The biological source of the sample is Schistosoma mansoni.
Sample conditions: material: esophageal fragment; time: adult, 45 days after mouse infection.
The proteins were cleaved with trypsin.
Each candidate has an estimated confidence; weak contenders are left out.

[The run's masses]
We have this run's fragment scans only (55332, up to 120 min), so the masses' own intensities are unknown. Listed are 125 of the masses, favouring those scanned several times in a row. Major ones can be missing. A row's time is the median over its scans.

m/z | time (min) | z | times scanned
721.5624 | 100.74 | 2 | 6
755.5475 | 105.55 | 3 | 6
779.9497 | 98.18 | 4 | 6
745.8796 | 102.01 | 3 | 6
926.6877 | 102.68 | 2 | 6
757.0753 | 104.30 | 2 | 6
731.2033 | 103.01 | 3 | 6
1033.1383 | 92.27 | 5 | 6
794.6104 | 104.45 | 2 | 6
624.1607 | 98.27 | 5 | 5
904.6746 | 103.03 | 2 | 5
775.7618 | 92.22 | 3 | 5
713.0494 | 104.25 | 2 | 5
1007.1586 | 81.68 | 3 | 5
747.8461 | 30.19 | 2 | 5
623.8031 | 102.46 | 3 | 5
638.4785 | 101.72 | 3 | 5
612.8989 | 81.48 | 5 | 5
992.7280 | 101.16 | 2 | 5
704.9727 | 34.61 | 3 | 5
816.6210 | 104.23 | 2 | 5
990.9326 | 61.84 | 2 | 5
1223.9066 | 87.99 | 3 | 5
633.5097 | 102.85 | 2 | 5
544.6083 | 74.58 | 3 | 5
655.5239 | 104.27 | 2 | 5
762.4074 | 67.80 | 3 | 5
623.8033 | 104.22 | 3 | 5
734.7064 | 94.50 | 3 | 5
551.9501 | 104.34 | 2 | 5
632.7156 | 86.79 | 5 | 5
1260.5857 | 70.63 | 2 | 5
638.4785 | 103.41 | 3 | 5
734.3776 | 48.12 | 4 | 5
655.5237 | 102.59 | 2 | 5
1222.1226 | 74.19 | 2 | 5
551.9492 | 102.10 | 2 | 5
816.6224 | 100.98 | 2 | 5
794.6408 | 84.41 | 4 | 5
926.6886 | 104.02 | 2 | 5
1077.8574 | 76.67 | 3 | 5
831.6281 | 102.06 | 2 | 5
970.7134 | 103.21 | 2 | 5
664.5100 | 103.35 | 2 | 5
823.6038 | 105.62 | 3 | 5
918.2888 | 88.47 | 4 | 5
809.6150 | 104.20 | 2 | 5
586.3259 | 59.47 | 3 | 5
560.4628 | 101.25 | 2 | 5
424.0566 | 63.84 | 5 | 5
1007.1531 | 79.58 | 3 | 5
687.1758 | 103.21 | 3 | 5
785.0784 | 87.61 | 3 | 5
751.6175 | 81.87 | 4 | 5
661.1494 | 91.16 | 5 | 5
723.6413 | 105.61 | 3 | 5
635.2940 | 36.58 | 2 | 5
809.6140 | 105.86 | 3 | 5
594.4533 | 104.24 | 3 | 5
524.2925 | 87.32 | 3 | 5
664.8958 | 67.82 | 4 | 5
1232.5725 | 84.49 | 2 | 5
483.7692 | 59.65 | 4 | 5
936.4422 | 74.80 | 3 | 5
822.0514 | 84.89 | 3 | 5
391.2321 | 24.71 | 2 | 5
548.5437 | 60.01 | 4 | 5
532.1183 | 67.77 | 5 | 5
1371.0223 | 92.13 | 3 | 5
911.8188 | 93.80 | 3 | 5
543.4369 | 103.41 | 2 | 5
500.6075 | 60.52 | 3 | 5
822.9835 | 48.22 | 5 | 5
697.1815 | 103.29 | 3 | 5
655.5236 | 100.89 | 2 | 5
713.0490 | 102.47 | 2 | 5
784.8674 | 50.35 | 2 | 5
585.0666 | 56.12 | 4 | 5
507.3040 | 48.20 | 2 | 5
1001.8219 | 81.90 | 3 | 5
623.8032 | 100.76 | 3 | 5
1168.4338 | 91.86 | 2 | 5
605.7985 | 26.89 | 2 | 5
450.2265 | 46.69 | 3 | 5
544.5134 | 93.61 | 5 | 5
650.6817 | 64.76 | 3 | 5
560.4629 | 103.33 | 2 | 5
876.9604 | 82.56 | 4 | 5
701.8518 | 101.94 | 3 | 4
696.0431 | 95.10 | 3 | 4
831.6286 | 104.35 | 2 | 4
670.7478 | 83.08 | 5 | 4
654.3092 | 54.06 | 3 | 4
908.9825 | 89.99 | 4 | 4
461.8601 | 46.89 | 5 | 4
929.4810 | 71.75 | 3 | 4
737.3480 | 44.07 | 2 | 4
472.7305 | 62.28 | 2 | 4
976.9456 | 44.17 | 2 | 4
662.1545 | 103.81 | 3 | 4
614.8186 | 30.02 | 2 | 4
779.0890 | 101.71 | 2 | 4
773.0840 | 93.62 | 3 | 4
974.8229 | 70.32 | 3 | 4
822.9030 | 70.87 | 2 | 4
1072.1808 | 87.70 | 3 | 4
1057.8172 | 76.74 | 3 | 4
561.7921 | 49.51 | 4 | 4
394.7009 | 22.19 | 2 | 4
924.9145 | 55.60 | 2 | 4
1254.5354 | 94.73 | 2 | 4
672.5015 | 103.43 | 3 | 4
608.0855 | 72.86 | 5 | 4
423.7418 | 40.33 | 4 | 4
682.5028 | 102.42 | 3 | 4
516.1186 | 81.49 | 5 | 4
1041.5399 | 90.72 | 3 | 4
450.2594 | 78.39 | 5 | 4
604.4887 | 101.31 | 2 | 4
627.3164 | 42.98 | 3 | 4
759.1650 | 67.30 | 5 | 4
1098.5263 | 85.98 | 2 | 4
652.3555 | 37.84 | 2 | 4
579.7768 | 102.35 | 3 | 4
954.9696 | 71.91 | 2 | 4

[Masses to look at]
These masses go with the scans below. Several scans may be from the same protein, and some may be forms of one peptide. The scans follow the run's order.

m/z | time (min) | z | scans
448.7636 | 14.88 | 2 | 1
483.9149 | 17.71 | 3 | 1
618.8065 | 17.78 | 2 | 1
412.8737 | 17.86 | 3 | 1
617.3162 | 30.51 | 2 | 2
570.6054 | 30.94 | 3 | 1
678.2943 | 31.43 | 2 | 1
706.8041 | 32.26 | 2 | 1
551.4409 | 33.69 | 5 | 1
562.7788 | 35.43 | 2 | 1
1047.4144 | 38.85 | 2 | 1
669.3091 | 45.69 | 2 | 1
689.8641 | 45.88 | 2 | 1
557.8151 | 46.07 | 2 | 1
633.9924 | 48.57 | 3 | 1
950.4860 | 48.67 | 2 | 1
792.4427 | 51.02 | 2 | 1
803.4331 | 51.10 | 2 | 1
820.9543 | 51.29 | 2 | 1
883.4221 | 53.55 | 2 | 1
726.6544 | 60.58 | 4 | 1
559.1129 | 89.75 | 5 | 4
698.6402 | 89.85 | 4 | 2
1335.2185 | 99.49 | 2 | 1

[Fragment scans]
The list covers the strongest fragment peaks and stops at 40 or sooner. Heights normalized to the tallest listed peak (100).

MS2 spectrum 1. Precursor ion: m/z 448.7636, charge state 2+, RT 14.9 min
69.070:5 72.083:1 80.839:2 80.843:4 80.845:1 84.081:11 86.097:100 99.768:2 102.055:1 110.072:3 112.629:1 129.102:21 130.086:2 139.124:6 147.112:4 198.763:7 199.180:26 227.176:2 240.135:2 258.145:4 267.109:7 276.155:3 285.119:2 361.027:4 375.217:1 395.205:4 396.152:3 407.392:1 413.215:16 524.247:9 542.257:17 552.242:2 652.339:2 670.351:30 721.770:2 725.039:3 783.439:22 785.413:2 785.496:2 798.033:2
Peptide candidates:
1. ILKEHEK 85%
2. IIKEHEK 15%
These differ only by I and L, which have the same mass.
From: Family C56 non-peptidase homologue (C56 family) (G4VDR4)
Fragment matches for the first candidate:
84.081,immonium K-NH3
86.097,immonium L/I
102.055,immonium E
110.072,immonium H
129.102,y1-H2O
130.086,y1-NH3
147.112,y1
199.180,a2
227.176,b2
258.145,y2-H2O
267.109,internal EH
276.155,y2
395.205,y3-H2O
396.152,internal EHE
413.215,y3
524.247,y4-H2O
542.257,y4
652.339,y5-H2O
670.351,y5
783.439,y6

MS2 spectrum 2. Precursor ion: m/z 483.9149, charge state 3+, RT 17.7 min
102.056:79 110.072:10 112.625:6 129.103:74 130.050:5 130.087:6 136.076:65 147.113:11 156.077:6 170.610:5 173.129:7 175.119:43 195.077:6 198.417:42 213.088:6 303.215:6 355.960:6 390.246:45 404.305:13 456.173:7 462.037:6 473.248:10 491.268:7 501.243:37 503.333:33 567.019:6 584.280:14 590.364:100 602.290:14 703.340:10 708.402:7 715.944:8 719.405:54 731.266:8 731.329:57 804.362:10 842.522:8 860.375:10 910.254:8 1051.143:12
Peptide candidates:
1. GRGTETEESLSKR 99%
From: guanylate kinase (A0A5K4F2K4)
Fragment matches:
102.056,immonium E
175.119,y1
303.215,y2
390.246,y3
473.248,a5
501.243,b5
503.333,y4
584.280,b6-H2O
590.364,y5
602.290,b6
703.340,a7
719.405,y6
731.329,b7
860.375,b8

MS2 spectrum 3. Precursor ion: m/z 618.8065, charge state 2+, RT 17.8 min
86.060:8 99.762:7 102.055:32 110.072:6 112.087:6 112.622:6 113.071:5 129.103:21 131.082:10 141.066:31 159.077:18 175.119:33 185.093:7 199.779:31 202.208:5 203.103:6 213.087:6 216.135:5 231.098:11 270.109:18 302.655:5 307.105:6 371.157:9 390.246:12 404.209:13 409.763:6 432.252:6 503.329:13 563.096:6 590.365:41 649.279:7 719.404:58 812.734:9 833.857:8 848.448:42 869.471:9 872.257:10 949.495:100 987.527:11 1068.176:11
Relative to scan 2, this peptide measures about 213.12 Da lighter. Recurring here: scan 2's y1, y3, y4, y5 and y6.
Peptide candidates:
1. GTETEESLSKR 99%
From: guanylate kinase (A0A5K4F2K4)
Fragment matches:
102.055,immonium E
112.087,immonium R-NH3
131.082,a2
141.066,b2-H2O
159.077,b2
175.119,y1
203.103,internal TE-CO
213.087,internal TE-H2O
216.135,internal SK
231.098,internal TE
270.109,b3-H2O
371.157,b4-H2O
390.246,y3
503.329,y4
590.365,y5
719.404,y6
848.448,y7
949.495,y8

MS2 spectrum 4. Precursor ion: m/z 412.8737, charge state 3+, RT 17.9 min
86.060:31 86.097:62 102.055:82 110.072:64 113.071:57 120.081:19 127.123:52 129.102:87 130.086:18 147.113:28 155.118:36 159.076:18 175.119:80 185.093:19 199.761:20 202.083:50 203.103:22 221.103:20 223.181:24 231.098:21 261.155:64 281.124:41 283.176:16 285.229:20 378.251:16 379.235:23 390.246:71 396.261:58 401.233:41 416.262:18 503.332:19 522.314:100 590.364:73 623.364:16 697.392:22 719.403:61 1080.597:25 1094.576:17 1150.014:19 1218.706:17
Same neutral mass as scan 3, in a different charge state and at about the same time. Recurring here: that scan's b2, y1, y3, y4, y5 and y6.
Peptide candidates:
1. GTETEESLSKR 99%
From: guanylate kinase (A0A5K4F2K4)
Fragment matches:
86.097,immonium L/I
102.055,immonium E
159.076,b2
175.119,y1
390.246,y3
503.332,y4
590.364,y5
719.403,y6

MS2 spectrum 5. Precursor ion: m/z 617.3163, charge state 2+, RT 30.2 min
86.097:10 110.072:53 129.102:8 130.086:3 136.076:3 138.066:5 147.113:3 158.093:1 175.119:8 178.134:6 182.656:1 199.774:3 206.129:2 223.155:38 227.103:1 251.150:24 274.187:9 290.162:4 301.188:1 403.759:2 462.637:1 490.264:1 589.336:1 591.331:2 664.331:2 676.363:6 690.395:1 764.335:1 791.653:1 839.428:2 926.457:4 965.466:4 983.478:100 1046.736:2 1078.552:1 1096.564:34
Peptide candidates:
1. HLGSYSVSEVR 99%
From: Cysteine-rich with egf-like domains protein (A0A3Q0KQR3)
Fragment matches:
86.097,immonium L/I
110.072,immonium H
136.076,immonium Y
158.093,y1-NH3
175.119,y1
223.155,a2
251.150,b2
274.187,y2
290.162,b3-H2O
490.264,y4
589.336,y5
676.363,y6
839.428,y7
926.457,y8
965.466,y9-H2O
983.478,y9
1078.552,y10-H2O
1096.564,y10

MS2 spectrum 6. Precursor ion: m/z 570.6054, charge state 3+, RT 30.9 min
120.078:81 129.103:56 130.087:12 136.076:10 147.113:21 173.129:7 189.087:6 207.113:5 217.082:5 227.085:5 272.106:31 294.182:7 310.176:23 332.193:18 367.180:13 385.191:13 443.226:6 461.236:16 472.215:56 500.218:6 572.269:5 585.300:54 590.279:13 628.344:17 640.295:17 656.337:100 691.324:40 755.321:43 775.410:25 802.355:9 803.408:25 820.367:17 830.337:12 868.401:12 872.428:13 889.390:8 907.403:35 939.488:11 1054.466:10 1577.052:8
Peptide candidates:
1. AREDIAFSETEEGQK 99%
From: guanylate kinase (A0A5K4F2K4)
Fragment matches:
129.103,y1-H2O
130.087,y1-NH3
147.113,y1
189.087,internal SE-CO
217.082,internal SE
332.193,y3
443.226,y4-H2O
461.236,y4
472.215,b4
572.269,y5-H2O
585.300,b5
590.279,y5
628.344,a6
656.337,b6
691.324,y6
775.410,a7
802.355,y7-H2O
803.408,b7
820.367,y7
872.428,b8-H2O
889.390,y8-H2O
907.403,y8
1054.466,y9

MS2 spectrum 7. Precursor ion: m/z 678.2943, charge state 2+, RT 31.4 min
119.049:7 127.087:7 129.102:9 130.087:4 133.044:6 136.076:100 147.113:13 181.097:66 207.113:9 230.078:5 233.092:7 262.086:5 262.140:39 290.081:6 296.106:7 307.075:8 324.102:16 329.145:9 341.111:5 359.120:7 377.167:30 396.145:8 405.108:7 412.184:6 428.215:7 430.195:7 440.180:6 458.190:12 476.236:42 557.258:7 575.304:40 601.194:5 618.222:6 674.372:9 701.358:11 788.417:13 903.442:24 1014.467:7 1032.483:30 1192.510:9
Peptide candidates:
1. YC[Carbamidomethyl]EDNVVVDDK 99%
From: Family C56 non-peptidase homologue (C56 family) (G4VDR4)
Fragment matches:
129.102,y1-H2O
130.087,y1-NH3
133.044,immonium C(cam)
136.076,immonium Y
147.113,y1
230.078,internal DN
262.086,internal C[Carbamidomethyl]E-CO
262.140,y2
290.081,internal C[Carbamidomethyl]E
296.106,a2
324.102,b2
329.145,internal DNV
341.111,internal EDN-H2O
359.120,internal EDN
377.167,y3
405.108,internal C[Carbamidomethyl]ED
428.215,internal DNVV
458.190,internal EDNV
476.236,y4
575.304,y5
674.372,y6
788.417,y7
903.442,y8
1014.467,y9-H2O
1032.483,y9
1192.510,y10

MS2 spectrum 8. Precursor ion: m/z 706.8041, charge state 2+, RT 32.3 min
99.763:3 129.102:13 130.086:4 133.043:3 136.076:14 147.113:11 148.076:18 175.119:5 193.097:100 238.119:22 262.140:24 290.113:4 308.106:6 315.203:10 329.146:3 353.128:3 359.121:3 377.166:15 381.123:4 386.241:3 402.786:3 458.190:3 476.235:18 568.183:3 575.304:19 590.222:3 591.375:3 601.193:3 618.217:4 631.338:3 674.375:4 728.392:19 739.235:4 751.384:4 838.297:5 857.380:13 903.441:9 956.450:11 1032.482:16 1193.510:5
Relative to scan 7, this peptide measures about 57.02 Da heavier. Recurring here: scan 7's y1, y2, y3, y4, y5, y6, y8 and y9. Shifted by that mass: scan 7's b2 to 381.123.
Peptide candidates:
1. [Carbamidomethyl]-YC[Carbamidomethyl]EDNVVVDDK 90%
From: Family C56 non-peptidase homologue (C56 family) (G4VDR4)
Fragment matches:
129.102,y1-H2O
130.086,y1-NH3
133.043,immonium C(cam)
136.076,immonium Y
147.113,y1
193.097,a1
262.140,y2
329.146,internal DNV
353.128,a2
359.121,internal EDN
377.166,y3
381.123,b2
458.190,internal EDNV
476.235,y4
575.304,y5
674.375,y6
739.235,b5
838.297,b6
903.441,y8
1032.482,y9

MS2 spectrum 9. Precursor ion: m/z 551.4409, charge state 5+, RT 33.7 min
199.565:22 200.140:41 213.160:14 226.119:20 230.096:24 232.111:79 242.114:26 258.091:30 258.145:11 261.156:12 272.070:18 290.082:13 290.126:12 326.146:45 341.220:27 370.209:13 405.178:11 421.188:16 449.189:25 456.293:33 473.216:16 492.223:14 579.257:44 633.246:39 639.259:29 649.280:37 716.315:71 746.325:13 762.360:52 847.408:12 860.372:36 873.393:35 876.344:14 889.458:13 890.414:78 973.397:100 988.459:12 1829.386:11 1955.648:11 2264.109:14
Peptide candidates:
1. STHFC[Carbamidomethyl]LNKPGSYEC[Carbamidomethyl]VPC[Carbamidomethyl]HSAC[Carbamidomethyl]NK 99%
From: Cysteine-rich with egf-like domains protein (A0A3Q0KQR3)
Fragment matches:
242.114,internal PGS
261.156,y2
326.146,b3
370.209,internal KPGS
405.178,internal PGSY
421.188,y3
473.216,b4
492.223,y4
579.257,y5
633.246,b5
716.315,y6
746.325,b6
860.372,b7
876.344,y7
973.397,y8
988.459,b8

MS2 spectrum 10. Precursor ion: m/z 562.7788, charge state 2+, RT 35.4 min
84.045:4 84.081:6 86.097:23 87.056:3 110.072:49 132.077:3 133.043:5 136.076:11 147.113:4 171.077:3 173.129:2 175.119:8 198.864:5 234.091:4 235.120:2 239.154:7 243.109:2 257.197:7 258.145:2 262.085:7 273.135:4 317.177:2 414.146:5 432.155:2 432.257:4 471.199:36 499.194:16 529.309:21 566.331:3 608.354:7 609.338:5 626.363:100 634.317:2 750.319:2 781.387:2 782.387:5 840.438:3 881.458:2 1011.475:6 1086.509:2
Peptide candidates:
1. [Gln->pyro-Glu]-QSYHPPGLSR 99%
From: Putative eukaryotic translation initiation factor 4h (G4VHL6)
Fragment matches:
84.045,a1
86.097,immonium L/I
110.072,immonium H
136.076,immonium Y
171.077,a2
175.119,y1
235.120,internal HP
258.145,internal GLS
432.257,y4
471.199,a4
499.194,b4
529.309,y5
608.354,y6-H2O
609.338,y6-NH3
626.363,y6
750.319,b7

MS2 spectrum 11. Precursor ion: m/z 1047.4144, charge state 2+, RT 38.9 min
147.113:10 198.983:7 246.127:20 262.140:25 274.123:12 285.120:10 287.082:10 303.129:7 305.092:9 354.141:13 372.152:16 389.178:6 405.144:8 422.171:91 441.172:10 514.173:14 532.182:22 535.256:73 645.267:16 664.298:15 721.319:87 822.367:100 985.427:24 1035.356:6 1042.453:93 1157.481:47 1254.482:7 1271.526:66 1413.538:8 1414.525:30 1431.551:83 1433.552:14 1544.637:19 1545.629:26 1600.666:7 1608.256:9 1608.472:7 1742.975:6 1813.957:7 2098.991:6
Peptide candidates:
1. SGTGSC[Carbamidomethyl]IC[Carbamidomethyl]NDGYTGELC[Carbamidomethyl]DK 99%
From: Cysteine-rich with egf-like domains protein (A0A3Q0KQR3)
Fragment matches:
147.113,y1
246.127,internal C[Carbamidomethyl]I-CO
262.140,y2
274.123,internal C[Carbamidomethyl]I
285.120,b4-H2O
287.082,internal GSC[Carbamidomethyl]-H2O
303.129,b4
305.092,internal GSC[Carbamidomethyl]
372.152,b5-H2O
405.144,y3-NH3
422.171,y3
532.182,b6-H2O
535.256,y4
645.267,b7-H2O
664.298,y5
721.319,y6
822.367,y7
985.427,y8
1035.356,b10-NH3
1042.453,y9
1157.481,y10
1271.526,y11
1413.538,y12-H2O
1414.525,y12-NH3
1431.551,y12
1544.637,y13
1545.629,y13 iso1

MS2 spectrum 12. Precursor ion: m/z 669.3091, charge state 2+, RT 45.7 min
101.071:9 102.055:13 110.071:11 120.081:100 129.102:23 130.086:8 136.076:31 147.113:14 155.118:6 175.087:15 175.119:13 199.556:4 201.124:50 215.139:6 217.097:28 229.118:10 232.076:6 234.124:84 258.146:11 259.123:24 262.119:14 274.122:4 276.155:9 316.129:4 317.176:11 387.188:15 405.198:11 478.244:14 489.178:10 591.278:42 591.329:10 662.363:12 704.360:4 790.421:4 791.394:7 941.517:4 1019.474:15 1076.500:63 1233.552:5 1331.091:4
Peptide candidates:
1. NFGGGNSLWEEK 99%
From: Cysteine-rich with egf-like domains protein (A0A3Q0KQR3)
Fragment matches:
102.055,immonium E
120.081,immonium F
129.102,y1-H2O
130.086,y1-NH3
147.113,y1
201.124,internal SL
234.124,a2
258.146,y2-H2O
262.119,b2
276.155,y2
316.129,internal WE
387.188,y3-H2O
405.198,y3
591.278,y4
704.360,y5
791.394,y6
1019.474,y9
1076.500,y10
Likely also present: DLEDTRLQNEQAIATMR [z=3] - y1 175.119, b2 229.118, y4 478.244, y5 591.329, y6 662.363, y7 790.421

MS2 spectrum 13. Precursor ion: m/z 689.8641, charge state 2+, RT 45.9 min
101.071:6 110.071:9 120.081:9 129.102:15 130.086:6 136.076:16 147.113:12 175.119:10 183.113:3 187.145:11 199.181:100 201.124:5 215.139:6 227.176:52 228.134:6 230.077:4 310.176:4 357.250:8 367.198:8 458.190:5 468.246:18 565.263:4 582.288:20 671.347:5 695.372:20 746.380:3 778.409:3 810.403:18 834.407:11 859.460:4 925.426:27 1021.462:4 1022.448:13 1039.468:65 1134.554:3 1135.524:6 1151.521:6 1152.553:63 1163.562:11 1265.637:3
Peptide candidates:
1. IIINDDLNTGYK 99%
From: guanylate kinase (A0A5K4F2K4)
Fragment matches:
129.102,y1-H2O
130.086,y1-NH3
136.076,immonium Y
147.113,y1
199.181,a2
227.176,b2
228.134,internal IN
230.077,internal ND
310.176,y2
367.198,y3
458.190,internal INDD
468.246,y4
565.263,y5-NH3
582.288,y5
695.372,y6
810.403,y7
925.426,y8
1021.462,y9-H2O
1022.448,y9-NH3
1039.468,y9
1135.524,y10-NH3
1152.553,y10
1265.637,y11

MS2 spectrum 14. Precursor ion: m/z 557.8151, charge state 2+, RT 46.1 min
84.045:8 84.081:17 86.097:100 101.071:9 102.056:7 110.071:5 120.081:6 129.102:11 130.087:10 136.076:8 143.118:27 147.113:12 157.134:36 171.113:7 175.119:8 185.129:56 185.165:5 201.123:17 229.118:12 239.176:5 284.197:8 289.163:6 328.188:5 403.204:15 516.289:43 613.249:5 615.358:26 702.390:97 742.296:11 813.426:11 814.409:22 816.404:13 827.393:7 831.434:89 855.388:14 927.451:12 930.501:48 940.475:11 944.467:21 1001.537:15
Peptide candidates:
1. LAVESVLNGGR 99%
From: guanylate kinase (A0A5K4F2K4)
Fragment matches:
84.045,immonium E-H2O
86.097,immonium L/I
102.056,immonium E
143.118,internal AV-CO
157.134,a2
171.113,internal AV
175.119,y1
185.129,b2
201.123,internal VE-CO
229.118,internal VE
284.197,b3
289.163,y3
403.204,y4
516.289,y5
615.358,y6
702.390,y7
813.426,y8-H2O
814.409,y8-NH3
831.434,y8
930.501,y9
1001.537,y10

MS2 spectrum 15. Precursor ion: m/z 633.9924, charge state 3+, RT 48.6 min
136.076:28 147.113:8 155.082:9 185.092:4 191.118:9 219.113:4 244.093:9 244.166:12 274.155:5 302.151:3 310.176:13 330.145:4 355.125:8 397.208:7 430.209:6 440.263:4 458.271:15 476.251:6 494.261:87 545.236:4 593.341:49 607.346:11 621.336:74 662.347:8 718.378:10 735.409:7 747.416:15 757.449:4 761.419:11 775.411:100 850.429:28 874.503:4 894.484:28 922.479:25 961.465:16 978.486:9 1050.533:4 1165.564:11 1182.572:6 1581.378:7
Peptide candidates:
1. RLTSYPGFQDQLPSYK 99%
From: Family C56 non-peptidase homologue (C56 family) (G4VDR4)
Fragment matches:
136.076,immonium Y
147.113,y1
155.082,internal PG
185.092,internal PS
244.093,internal QD
302.151,internal PGF
310.176,y2
397.208,y3
430.209,internal PGFQ
440.263,b4-H2O
458.271,b4
476.251,y4-H2O
494.261,y4
545.236,internal PGFQD
593.341,a5
607.346,y5
621.336,b5
735.409,y6
747.416,a7
775.411,b7
850.429,y7
894.484,a8
922.479,b8
961.465,y8-NH3
978.486,y8
1050.533,b9
1165.564,b10
1182.572,y10

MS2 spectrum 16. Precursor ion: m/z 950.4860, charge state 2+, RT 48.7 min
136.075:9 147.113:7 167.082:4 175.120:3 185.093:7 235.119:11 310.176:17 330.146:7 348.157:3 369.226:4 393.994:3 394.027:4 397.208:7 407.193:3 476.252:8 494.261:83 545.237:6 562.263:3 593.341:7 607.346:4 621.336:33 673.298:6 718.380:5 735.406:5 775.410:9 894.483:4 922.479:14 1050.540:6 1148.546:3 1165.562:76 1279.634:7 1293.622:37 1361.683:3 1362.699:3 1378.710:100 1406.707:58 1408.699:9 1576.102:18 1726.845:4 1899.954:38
The same neutral mass as scan 15, at another charge and at about the same time. Recurring here: scan 15's b9, b10, y1, y2, y3, y4, y5 and y6.
Peptide candidates:
1. RLTSYPGFQDQLPSYK 99%
From: Family C56 non-peptidase homologue (C56 family) (G4VDR4)
Fragment matches:
136.075,immonium Y
147.113,y1
167.082,internal PS-H2O
185.093,internal PS
310.176,y2
330.146,internal SYP-H2O
348.157,internal SYP
397.208,y3
476.252,y4-H2O
494.261,y4
545.237,internal PGFQD
593.341,a5
607.346,y5
621.336,b5
673.298,internal PGFQDQ
735.406,y6
775.410,b7
894.483,a8
922.479,b8
1050.540,b9
1148.546,b10-NH3
1165.562,b10
1279.634,y11
1293.622,b11
1378.710,a12
1406.707,b12
1726.845,y15-NH3
1899.954,precursor

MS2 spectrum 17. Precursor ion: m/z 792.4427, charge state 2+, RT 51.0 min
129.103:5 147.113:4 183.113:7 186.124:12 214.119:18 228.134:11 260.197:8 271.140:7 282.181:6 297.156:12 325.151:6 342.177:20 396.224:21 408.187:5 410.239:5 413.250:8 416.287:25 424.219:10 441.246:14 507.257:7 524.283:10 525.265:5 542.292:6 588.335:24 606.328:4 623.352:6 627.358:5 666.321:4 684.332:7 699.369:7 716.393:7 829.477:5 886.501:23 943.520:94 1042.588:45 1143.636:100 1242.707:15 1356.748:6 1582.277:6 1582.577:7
Peptide candidates:
1. AGVNVTVGGLQGDGVLK 99%
From: Family C56 non-peptidase homologue (C56 family) (G4VDR4)
Fragment matches:
129.103,y1-H2O
147.113,y1
186.124,internal VN-CO
214.119,internal VN
228.134,b3
260.197,y2
271.140,internal GVN
325.151,b4-NH3
342.177,b4
413.250,a5
416.287,y4
424.219,b5-NH3
441.246,b5
524.283,b6-H2O
525.265,b6-NH3
542.292,b6
588.335,y6
623.352,b7-H2O
699.369,y7-NH3
716.393,y7
829.477,y8
886.501,y9
943.520,y10
1042.588,y11
1143.636,y12
1242.707,y13
1356.748,y14

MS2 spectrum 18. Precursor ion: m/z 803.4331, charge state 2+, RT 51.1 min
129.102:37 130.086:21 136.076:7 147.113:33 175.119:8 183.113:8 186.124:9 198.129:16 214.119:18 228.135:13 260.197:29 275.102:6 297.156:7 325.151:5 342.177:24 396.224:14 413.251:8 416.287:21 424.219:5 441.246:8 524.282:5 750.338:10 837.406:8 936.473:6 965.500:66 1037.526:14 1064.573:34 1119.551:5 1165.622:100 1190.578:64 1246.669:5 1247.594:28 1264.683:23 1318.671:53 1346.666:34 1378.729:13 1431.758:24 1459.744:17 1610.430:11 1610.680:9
Compared with scan 17, the neutral mass is about 21.98 Da heavier. The peaks in common include that scan's b3, b4, b5, y1, y2 and y4. Moved by the same mass: scan 17's y10 to 965.500, y11 to 1064.573, y12 to 1165.622, y13 to 1264.683, y14 to 1378.729.
Peptide candidates:
1. AGVNVTVGGLQGDGVLK with a sodium ion in place of a proton (+21.982 Da); the site is not settled 90%
From: Family C56 non-peptidase homologue (C56 family) (G4VDR4)
Fragment matches:
129.102,y1-H2O
130.086,y1-NH3
147.113,y1
186.124,internal VN-CO
214.119,internal VN
228.135,b3
260.197,y2
325.151,b4-NH3
342.177,b4
413.251,a5
416.287,y4
424.219,b5-NH3
441.246,b5
524.282,b6-H2O
965.500,y10
1064.573,y11
1165.622,y12
1190.578,b13
1246.669,y13-H2O
1247.594,b14
1264.683,y13
1318.671,a15
1346.666,b15
1378.729,y14
1431.758,a16
1459.744,b16

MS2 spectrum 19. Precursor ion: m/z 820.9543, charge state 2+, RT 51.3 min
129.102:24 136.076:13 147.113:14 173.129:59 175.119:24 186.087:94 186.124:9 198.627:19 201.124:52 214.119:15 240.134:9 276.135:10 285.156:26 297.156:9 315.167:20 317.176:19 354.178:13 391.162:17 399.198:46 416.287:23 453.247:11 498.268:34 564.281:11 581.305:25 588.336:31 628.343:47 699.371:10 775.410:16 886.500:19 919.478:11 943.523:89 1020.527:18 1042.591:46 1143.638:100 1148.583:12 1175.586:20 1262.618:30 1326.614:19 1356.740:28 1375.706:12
Compared with scan 17, the neutral mass is about 57.02 Da heavier. The peaks in common include that scan's y1, y4, y6, y9, y10, y11, y12 and y14. Moved by the same mass: scan 17's b3 to 285.156, b4 to 399.198, b5 to 498.268.
Peptide candidates:
1. [Carbamidomethyl]-AGVNVTVGGLQGDGVLK 70%
From: Family C56 non-peptidase homologue (C56 family) (G4VDR4), if the peptide is right
Fragment matches:
129.102,y1-H2O
147.113,y1
173.129,internal VT-CO
186.087,b2
186.124,internal VN-CO
201.124,internal VT
214.119,internal VN
285.156,b3
297.156,internal NVT-H2O
315.167,internal NVT
399.198,b4
416.287,y4
498.268,b5
581.305,b6-H2O
588.336,y6
699.371,y7-NH3
886.500,y9
943.523,y10
1042.591,y11
1143.638,y12
1356.740,y14

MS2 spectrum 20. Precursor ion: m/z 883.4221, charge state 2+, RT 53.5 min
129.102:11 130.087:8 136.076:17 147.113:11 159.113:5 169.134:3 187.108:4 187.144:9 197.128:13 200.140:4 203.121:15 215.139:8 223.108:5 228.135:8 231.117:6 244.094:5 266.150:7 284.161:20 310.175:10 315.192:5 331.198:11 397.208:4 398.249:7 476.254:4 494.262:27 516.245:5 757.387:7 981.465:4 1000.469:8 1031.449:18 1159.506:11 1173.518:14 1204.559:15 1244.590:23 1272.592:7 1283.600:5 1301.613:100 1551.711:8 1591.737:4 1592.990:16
Relative to scan 15, this peptide measures about 134.13 Da lighter. Shared peaks include scan 15's y1, y2, y3 and y4. Shifted by that mass: that scan's b10 to 1031.449 (b9 here).
Peptide candidates:
1. LTSYPGFQDQLPSYK plus a sodium ion in place of a proton (+21.982 Da), site not determined 90%
From: Family C56 non-peptidase homologue (C56 family) (G4VDR4)
Fragment matches:
129.102,y1-H2O
130.087,y1-NH3
136.076,immonium Y
147.113,y1
187.144,a2
197.128,b2-H2O
215.139,b2
284.161,b3-H2O
310.175,y2
397.208,y3
476.254,y4-H2O
494.262,y4
1000.469,y8
1031.449,b9
1159.506,b10
1204.559,y10
1244.590,a11
1272.592,b11
1283.600,y11-H2O
1301.613,y11
1551.711,y13

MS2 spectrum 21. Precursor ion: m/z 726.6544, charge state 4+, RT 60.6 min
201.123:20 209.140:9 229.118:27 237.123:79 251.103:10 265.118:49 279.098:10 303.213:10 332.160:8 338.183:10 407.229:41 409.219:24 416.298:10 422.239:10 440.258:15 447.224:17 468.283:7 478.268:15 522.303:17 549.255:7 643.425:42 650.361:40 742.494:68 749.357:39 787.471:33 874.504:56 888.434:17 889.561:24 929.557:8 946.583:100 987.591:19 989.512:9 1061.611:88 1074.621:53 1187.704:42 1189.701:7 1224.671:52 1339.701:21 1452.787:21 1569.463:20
Peptide candidates:
1. SIHAIQPPLNAQYVLIRPSSISELEK 60%
From: guanylate kinase (A0A5K4F2K4), if the peptide is right
Fragment matches:
201.123,b2
338.183,b3
409.219,b4
522.303,b5
650.361,b6
989.512,y9

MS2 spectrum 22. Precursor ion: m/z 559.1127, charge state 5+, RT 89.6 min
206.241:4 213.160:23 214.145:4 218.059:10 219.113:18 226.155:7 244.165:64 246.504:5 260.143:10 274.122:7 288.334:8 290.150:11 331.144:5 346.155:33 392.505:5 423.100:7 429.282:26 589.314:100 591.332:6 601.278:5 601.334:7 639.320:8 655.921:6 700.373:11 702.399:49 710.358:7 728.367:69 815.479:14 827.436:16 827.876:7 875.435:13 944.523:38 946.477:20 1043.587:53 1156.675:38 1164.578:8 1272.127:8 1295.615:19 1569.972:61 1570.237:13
Peptide candidates:
1. LVTSRGPGTAFAFAMKLVELLC[Carbamidomethyl]GKPK 90%
From: Family C56 non-peptidase homologue (C56 family) (G4VDR4)
Fragment matches:
213.160,b2
218.059,internal C[Carbamidomethyl]G
219.113,internal AF
226.155,y2-H2O
244.165,y2
260.143,internal MK
274.122,internal LC[Carbamidomethyl]
290.150,internal AFA
331.144,internal LC[Carbamidomethyl]G
346.155,internal C[Carbamidomethyl]GK
429.282,y4
589.314,y5
702.399,y6
815.479,y7
944.523,y8
1043.587,y9
1156.675,y10

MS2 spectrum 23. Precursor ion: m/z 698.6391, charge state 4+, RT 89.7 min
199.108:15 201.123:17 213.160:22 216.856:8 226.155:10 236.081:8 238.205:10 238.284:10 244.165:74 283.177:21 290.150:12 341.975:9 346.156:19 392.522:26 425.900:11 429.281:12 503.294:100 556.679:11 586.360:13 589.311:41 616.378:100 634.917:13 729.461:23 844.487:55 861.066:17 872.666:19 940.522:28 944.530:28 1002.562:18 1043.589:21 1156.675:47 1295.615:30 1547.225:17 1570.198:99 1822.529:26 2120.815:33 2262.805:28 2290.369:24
Same neutral mass as scan 22, at another charge and at about the same time. Shared peaks include that scan's b2, y2, y4, y5, y8, y9 and y10.
Peptide candidates:
1. LVTSRGPGTAFAFAMKLVELLC[Carbamidomethyl]GKPK 90%
From: Family C56 non-peptidase homologue (C56 family) (G4VDR4)
Fragment matches:
213.160,b2
226.155,y2-H2O
244.165,y2
283.177,internal GKP
290.150,internal AFA
346.156,internal C[Carbamidomethyl]GK
429.281,y4
589.311,y5
940.522,b10
944.530,y8
1043.589,y9
1156.675,y10

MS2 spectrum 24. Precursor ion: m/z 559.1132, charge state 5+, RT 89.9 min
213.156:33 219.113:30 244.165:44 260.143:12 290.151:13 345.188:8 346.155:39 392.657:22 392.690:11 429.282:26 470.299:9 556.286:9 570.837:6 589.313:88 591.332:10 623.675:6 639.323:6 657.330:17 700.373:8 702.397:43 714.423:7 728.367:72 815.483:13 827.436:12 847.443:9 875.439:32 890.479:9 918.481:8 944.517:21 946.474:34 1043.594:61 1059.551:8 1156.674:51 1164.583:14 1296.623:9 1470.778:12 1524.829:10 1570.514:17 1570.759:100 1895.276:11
Same neutral mass as scan 23, in a different charge state and at about the same time. Recurring here: that scan's y2, y4, y5, y8, y9 and y10.
Peptide candidates:
1. LVTSRGPGTAFAFAMKLVELLC[Carbamidomethyl]GKPK 90%
From: Family C56 non-peptidase homologue (C56 family) (G4VDR4)
Fragment matches:
219.113,internal AF
244.165,y2
260.143,internal MK
290.151,internal AFA
345.188,internal TSR
346.155,internal C[Carbamidomethyl]GK
429.282,y4
470.299,internal KLVE
589.313,y5
702.397,y6
815.483,y7
944.517,y8
1043.594,y9
1156.674,y10

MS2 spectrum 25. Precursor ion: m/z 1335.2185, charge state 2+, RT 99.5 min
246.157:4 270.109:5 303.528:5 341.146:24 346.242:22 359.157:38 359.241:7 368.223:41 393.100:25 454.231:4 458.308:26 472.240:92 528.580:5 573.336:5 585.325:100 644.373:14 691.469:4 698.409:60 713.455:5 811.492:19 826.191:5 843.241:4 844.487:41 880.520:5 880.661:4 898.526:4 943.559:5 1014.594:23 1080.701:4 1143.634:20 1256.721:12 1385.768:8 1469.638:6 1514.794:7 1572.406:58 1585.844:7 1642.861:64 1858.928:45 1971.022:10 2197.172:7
Peptide candidates:
1. [Acetyl]-SASALLILSEGAEEIEAVTVADVLAR 99%
From: Family C56 non-peptidase homologue (C56 family) (G4VDR4)
Fragment matches:
246.157,y2
270.109,b3-H2O
341.146,b4-H2O
359.157,b4
359.241,y3
454.231,b5-H2O
458.308,y4
472.240,b5
573.336,y5
585.325,b6
644.373,y6
698.409,b7
811.492,b8
844.487,y8
880.520,b9-H2O
898.526,b9
943.559,y9
1014.594,y10
1143.634,y11
1256.721,y12
1385.768,y13
1514.794,y14
1585.844,y15
1642.861,y16
1858.928,y18

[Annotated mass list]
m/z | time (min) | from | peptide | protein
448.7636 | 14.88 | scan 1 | ILKEHEK | Family C56 non-peptidase homologue (C56 family) (G4VDR4)
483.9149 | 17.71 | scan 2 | GRGTETEESLSKR | guanylate kinase (A0A5K4F2K4)
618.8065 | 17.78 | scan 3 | GTETEESLSKR | guanylate kinase (A0A5K4F2K4)
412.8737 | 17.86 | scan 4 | GTETEESLSKR | guanylate kinase (A0A5K4F2K4)
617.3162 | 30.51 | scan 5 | HLGSYSVSEVR | Cysteine-rich with egf-like domains protein (A0A3Q0KQR3)
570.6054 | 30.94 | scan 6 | AREDIAFSETEEGQK | guanylate kinase (A0A5K4F2K4)
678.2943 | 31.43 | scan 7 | YC[Carbamidomethyl]EDNVVVDDK | Family C56 non-peptidase homologue (C56 family) (G4VDR4)
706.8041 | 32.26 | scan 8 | [Carbamidomethyl]-YC[Carbamidomethyl]EDNVVVDDK | Family C56 non-peptidase homologue (C56 family) (G4VDR4)
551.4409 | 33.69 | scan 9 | STHFC[Carbamidomethyl]LNKPGSYEC[Carbamidomethyl]VPC[Carbamidomethyl]HSAC[Carbamidomethyl]NK | Cysteine-rich with egf-like domains protein (A0A3Q0KQR3)
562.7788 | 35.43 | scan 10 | [Gln->pyro-Glu]-QSYHPPGLSR | Putative eukaryotic translation initiation factor 4h (G4VHL6)
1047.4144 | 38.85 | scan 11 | SGTGSC[Carbamidomethyl]IC[Carbamidomethyl]NDGYTGELC[Carbamidomethyl]DK | Cysteine-rich with egf-like domains protein (A0A3Q0KQR3)
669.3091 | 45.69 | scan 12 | NFGGGNSLWEEK | Cysteine-rich with egf-like domains protein (A0A3Q0KQR3)
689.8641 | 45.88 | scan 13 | IIINDDLNTGYK | guanylate kinase (A0A5K4F2K4)
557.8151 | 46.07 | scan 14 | LAVESVLNGGR | guanylate kinase (A0A5K4F2K4)
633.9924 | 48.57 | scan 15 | RLTSYPGFQDQLPSYK | Family C56 non-peptidase homologue (C56 family) (G4VDR4)
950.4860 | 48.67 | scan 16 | RLTSYPGFQDQLPSYK | Family C56 non-peptidase homologue (C56 family) (G4VDR4)
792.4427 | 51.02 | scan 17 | AGVNVTVGGLQGDGVLK | Family C56 non-peptidase homologue (C56 family) (G4VDR4)
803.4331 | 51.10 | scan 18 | AGVNVTVGGLQGDGVLK + a sodium ion in place of a proton (+21.982 Da) (site open) | Family C56 non-peptidase homologue (C56 family) (G4VDR4)
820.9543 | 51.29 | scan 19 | [Carbamidomethyl]-AGVNVTVGGLQGDGVLK (uncertain) | Family C56 non-peptidase homologue (C56 family) (G4VDR4), if the peptide is right
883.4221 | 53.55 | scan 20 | LTSYPGFQDQLPSYK with a sodium ion in place of a proton (+21.982 Da) (unlocalised) | Family C56 non-peptidase homologue (C56 family) (G4VDR4)
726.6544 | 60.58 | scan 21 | SIHAIQPPLNAQYVLIRPSSISELEK (uncertain) | guanylate kinase (A0A5K4F2K4), if the peptide is right
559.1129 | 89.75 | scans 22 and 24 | LVTSRGPGTAFAFAMKLVELLC[Carbamidomethyl]GKPK | Family C56 non-peptidase homologue (C56 family) (G4VDR4)
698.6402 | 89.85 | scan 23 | LVTSRGPGTAFAFAMKLVELLC[Carbamidomethyl]GKPK | Family C56 non-peptidase homologue (C56 family) (G4VDR4)
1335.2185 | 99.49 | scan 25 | [Acetyl]-SASALLILSEGAEEIEAVTVADVLAR | Family C56 non-peptidase homologue (C56 family) (G4VDR4)

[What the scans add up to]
- Scans 1, 7, 8, 15, 16, 17, 18, 20, 22, 23, 24 and 25: 7 peptides of Family C56 non-peptidase homologue (C56 family) (G4VDR4). These scans cover residues 2-44, 89-95 and 120-172 of its 184 residues. Scan 19 may belong here too.
- Scans 2, 3, 4, 6, 13 and 14: 5 peptides of guanylate kinase (A0A5K4F2K4). These scans cover residues 86-96, 138-150, 154-168 and 173-184 of its 201 residues. Scan 21 may belong here too.
- Scans 5, 9, 11 and 12: 4 peptides of Cysteine-rich with egf-like domains protein (A0A3Q0KQR3). These scans cover residues 46-68, 157-175 and 243-265 of its 426 residues.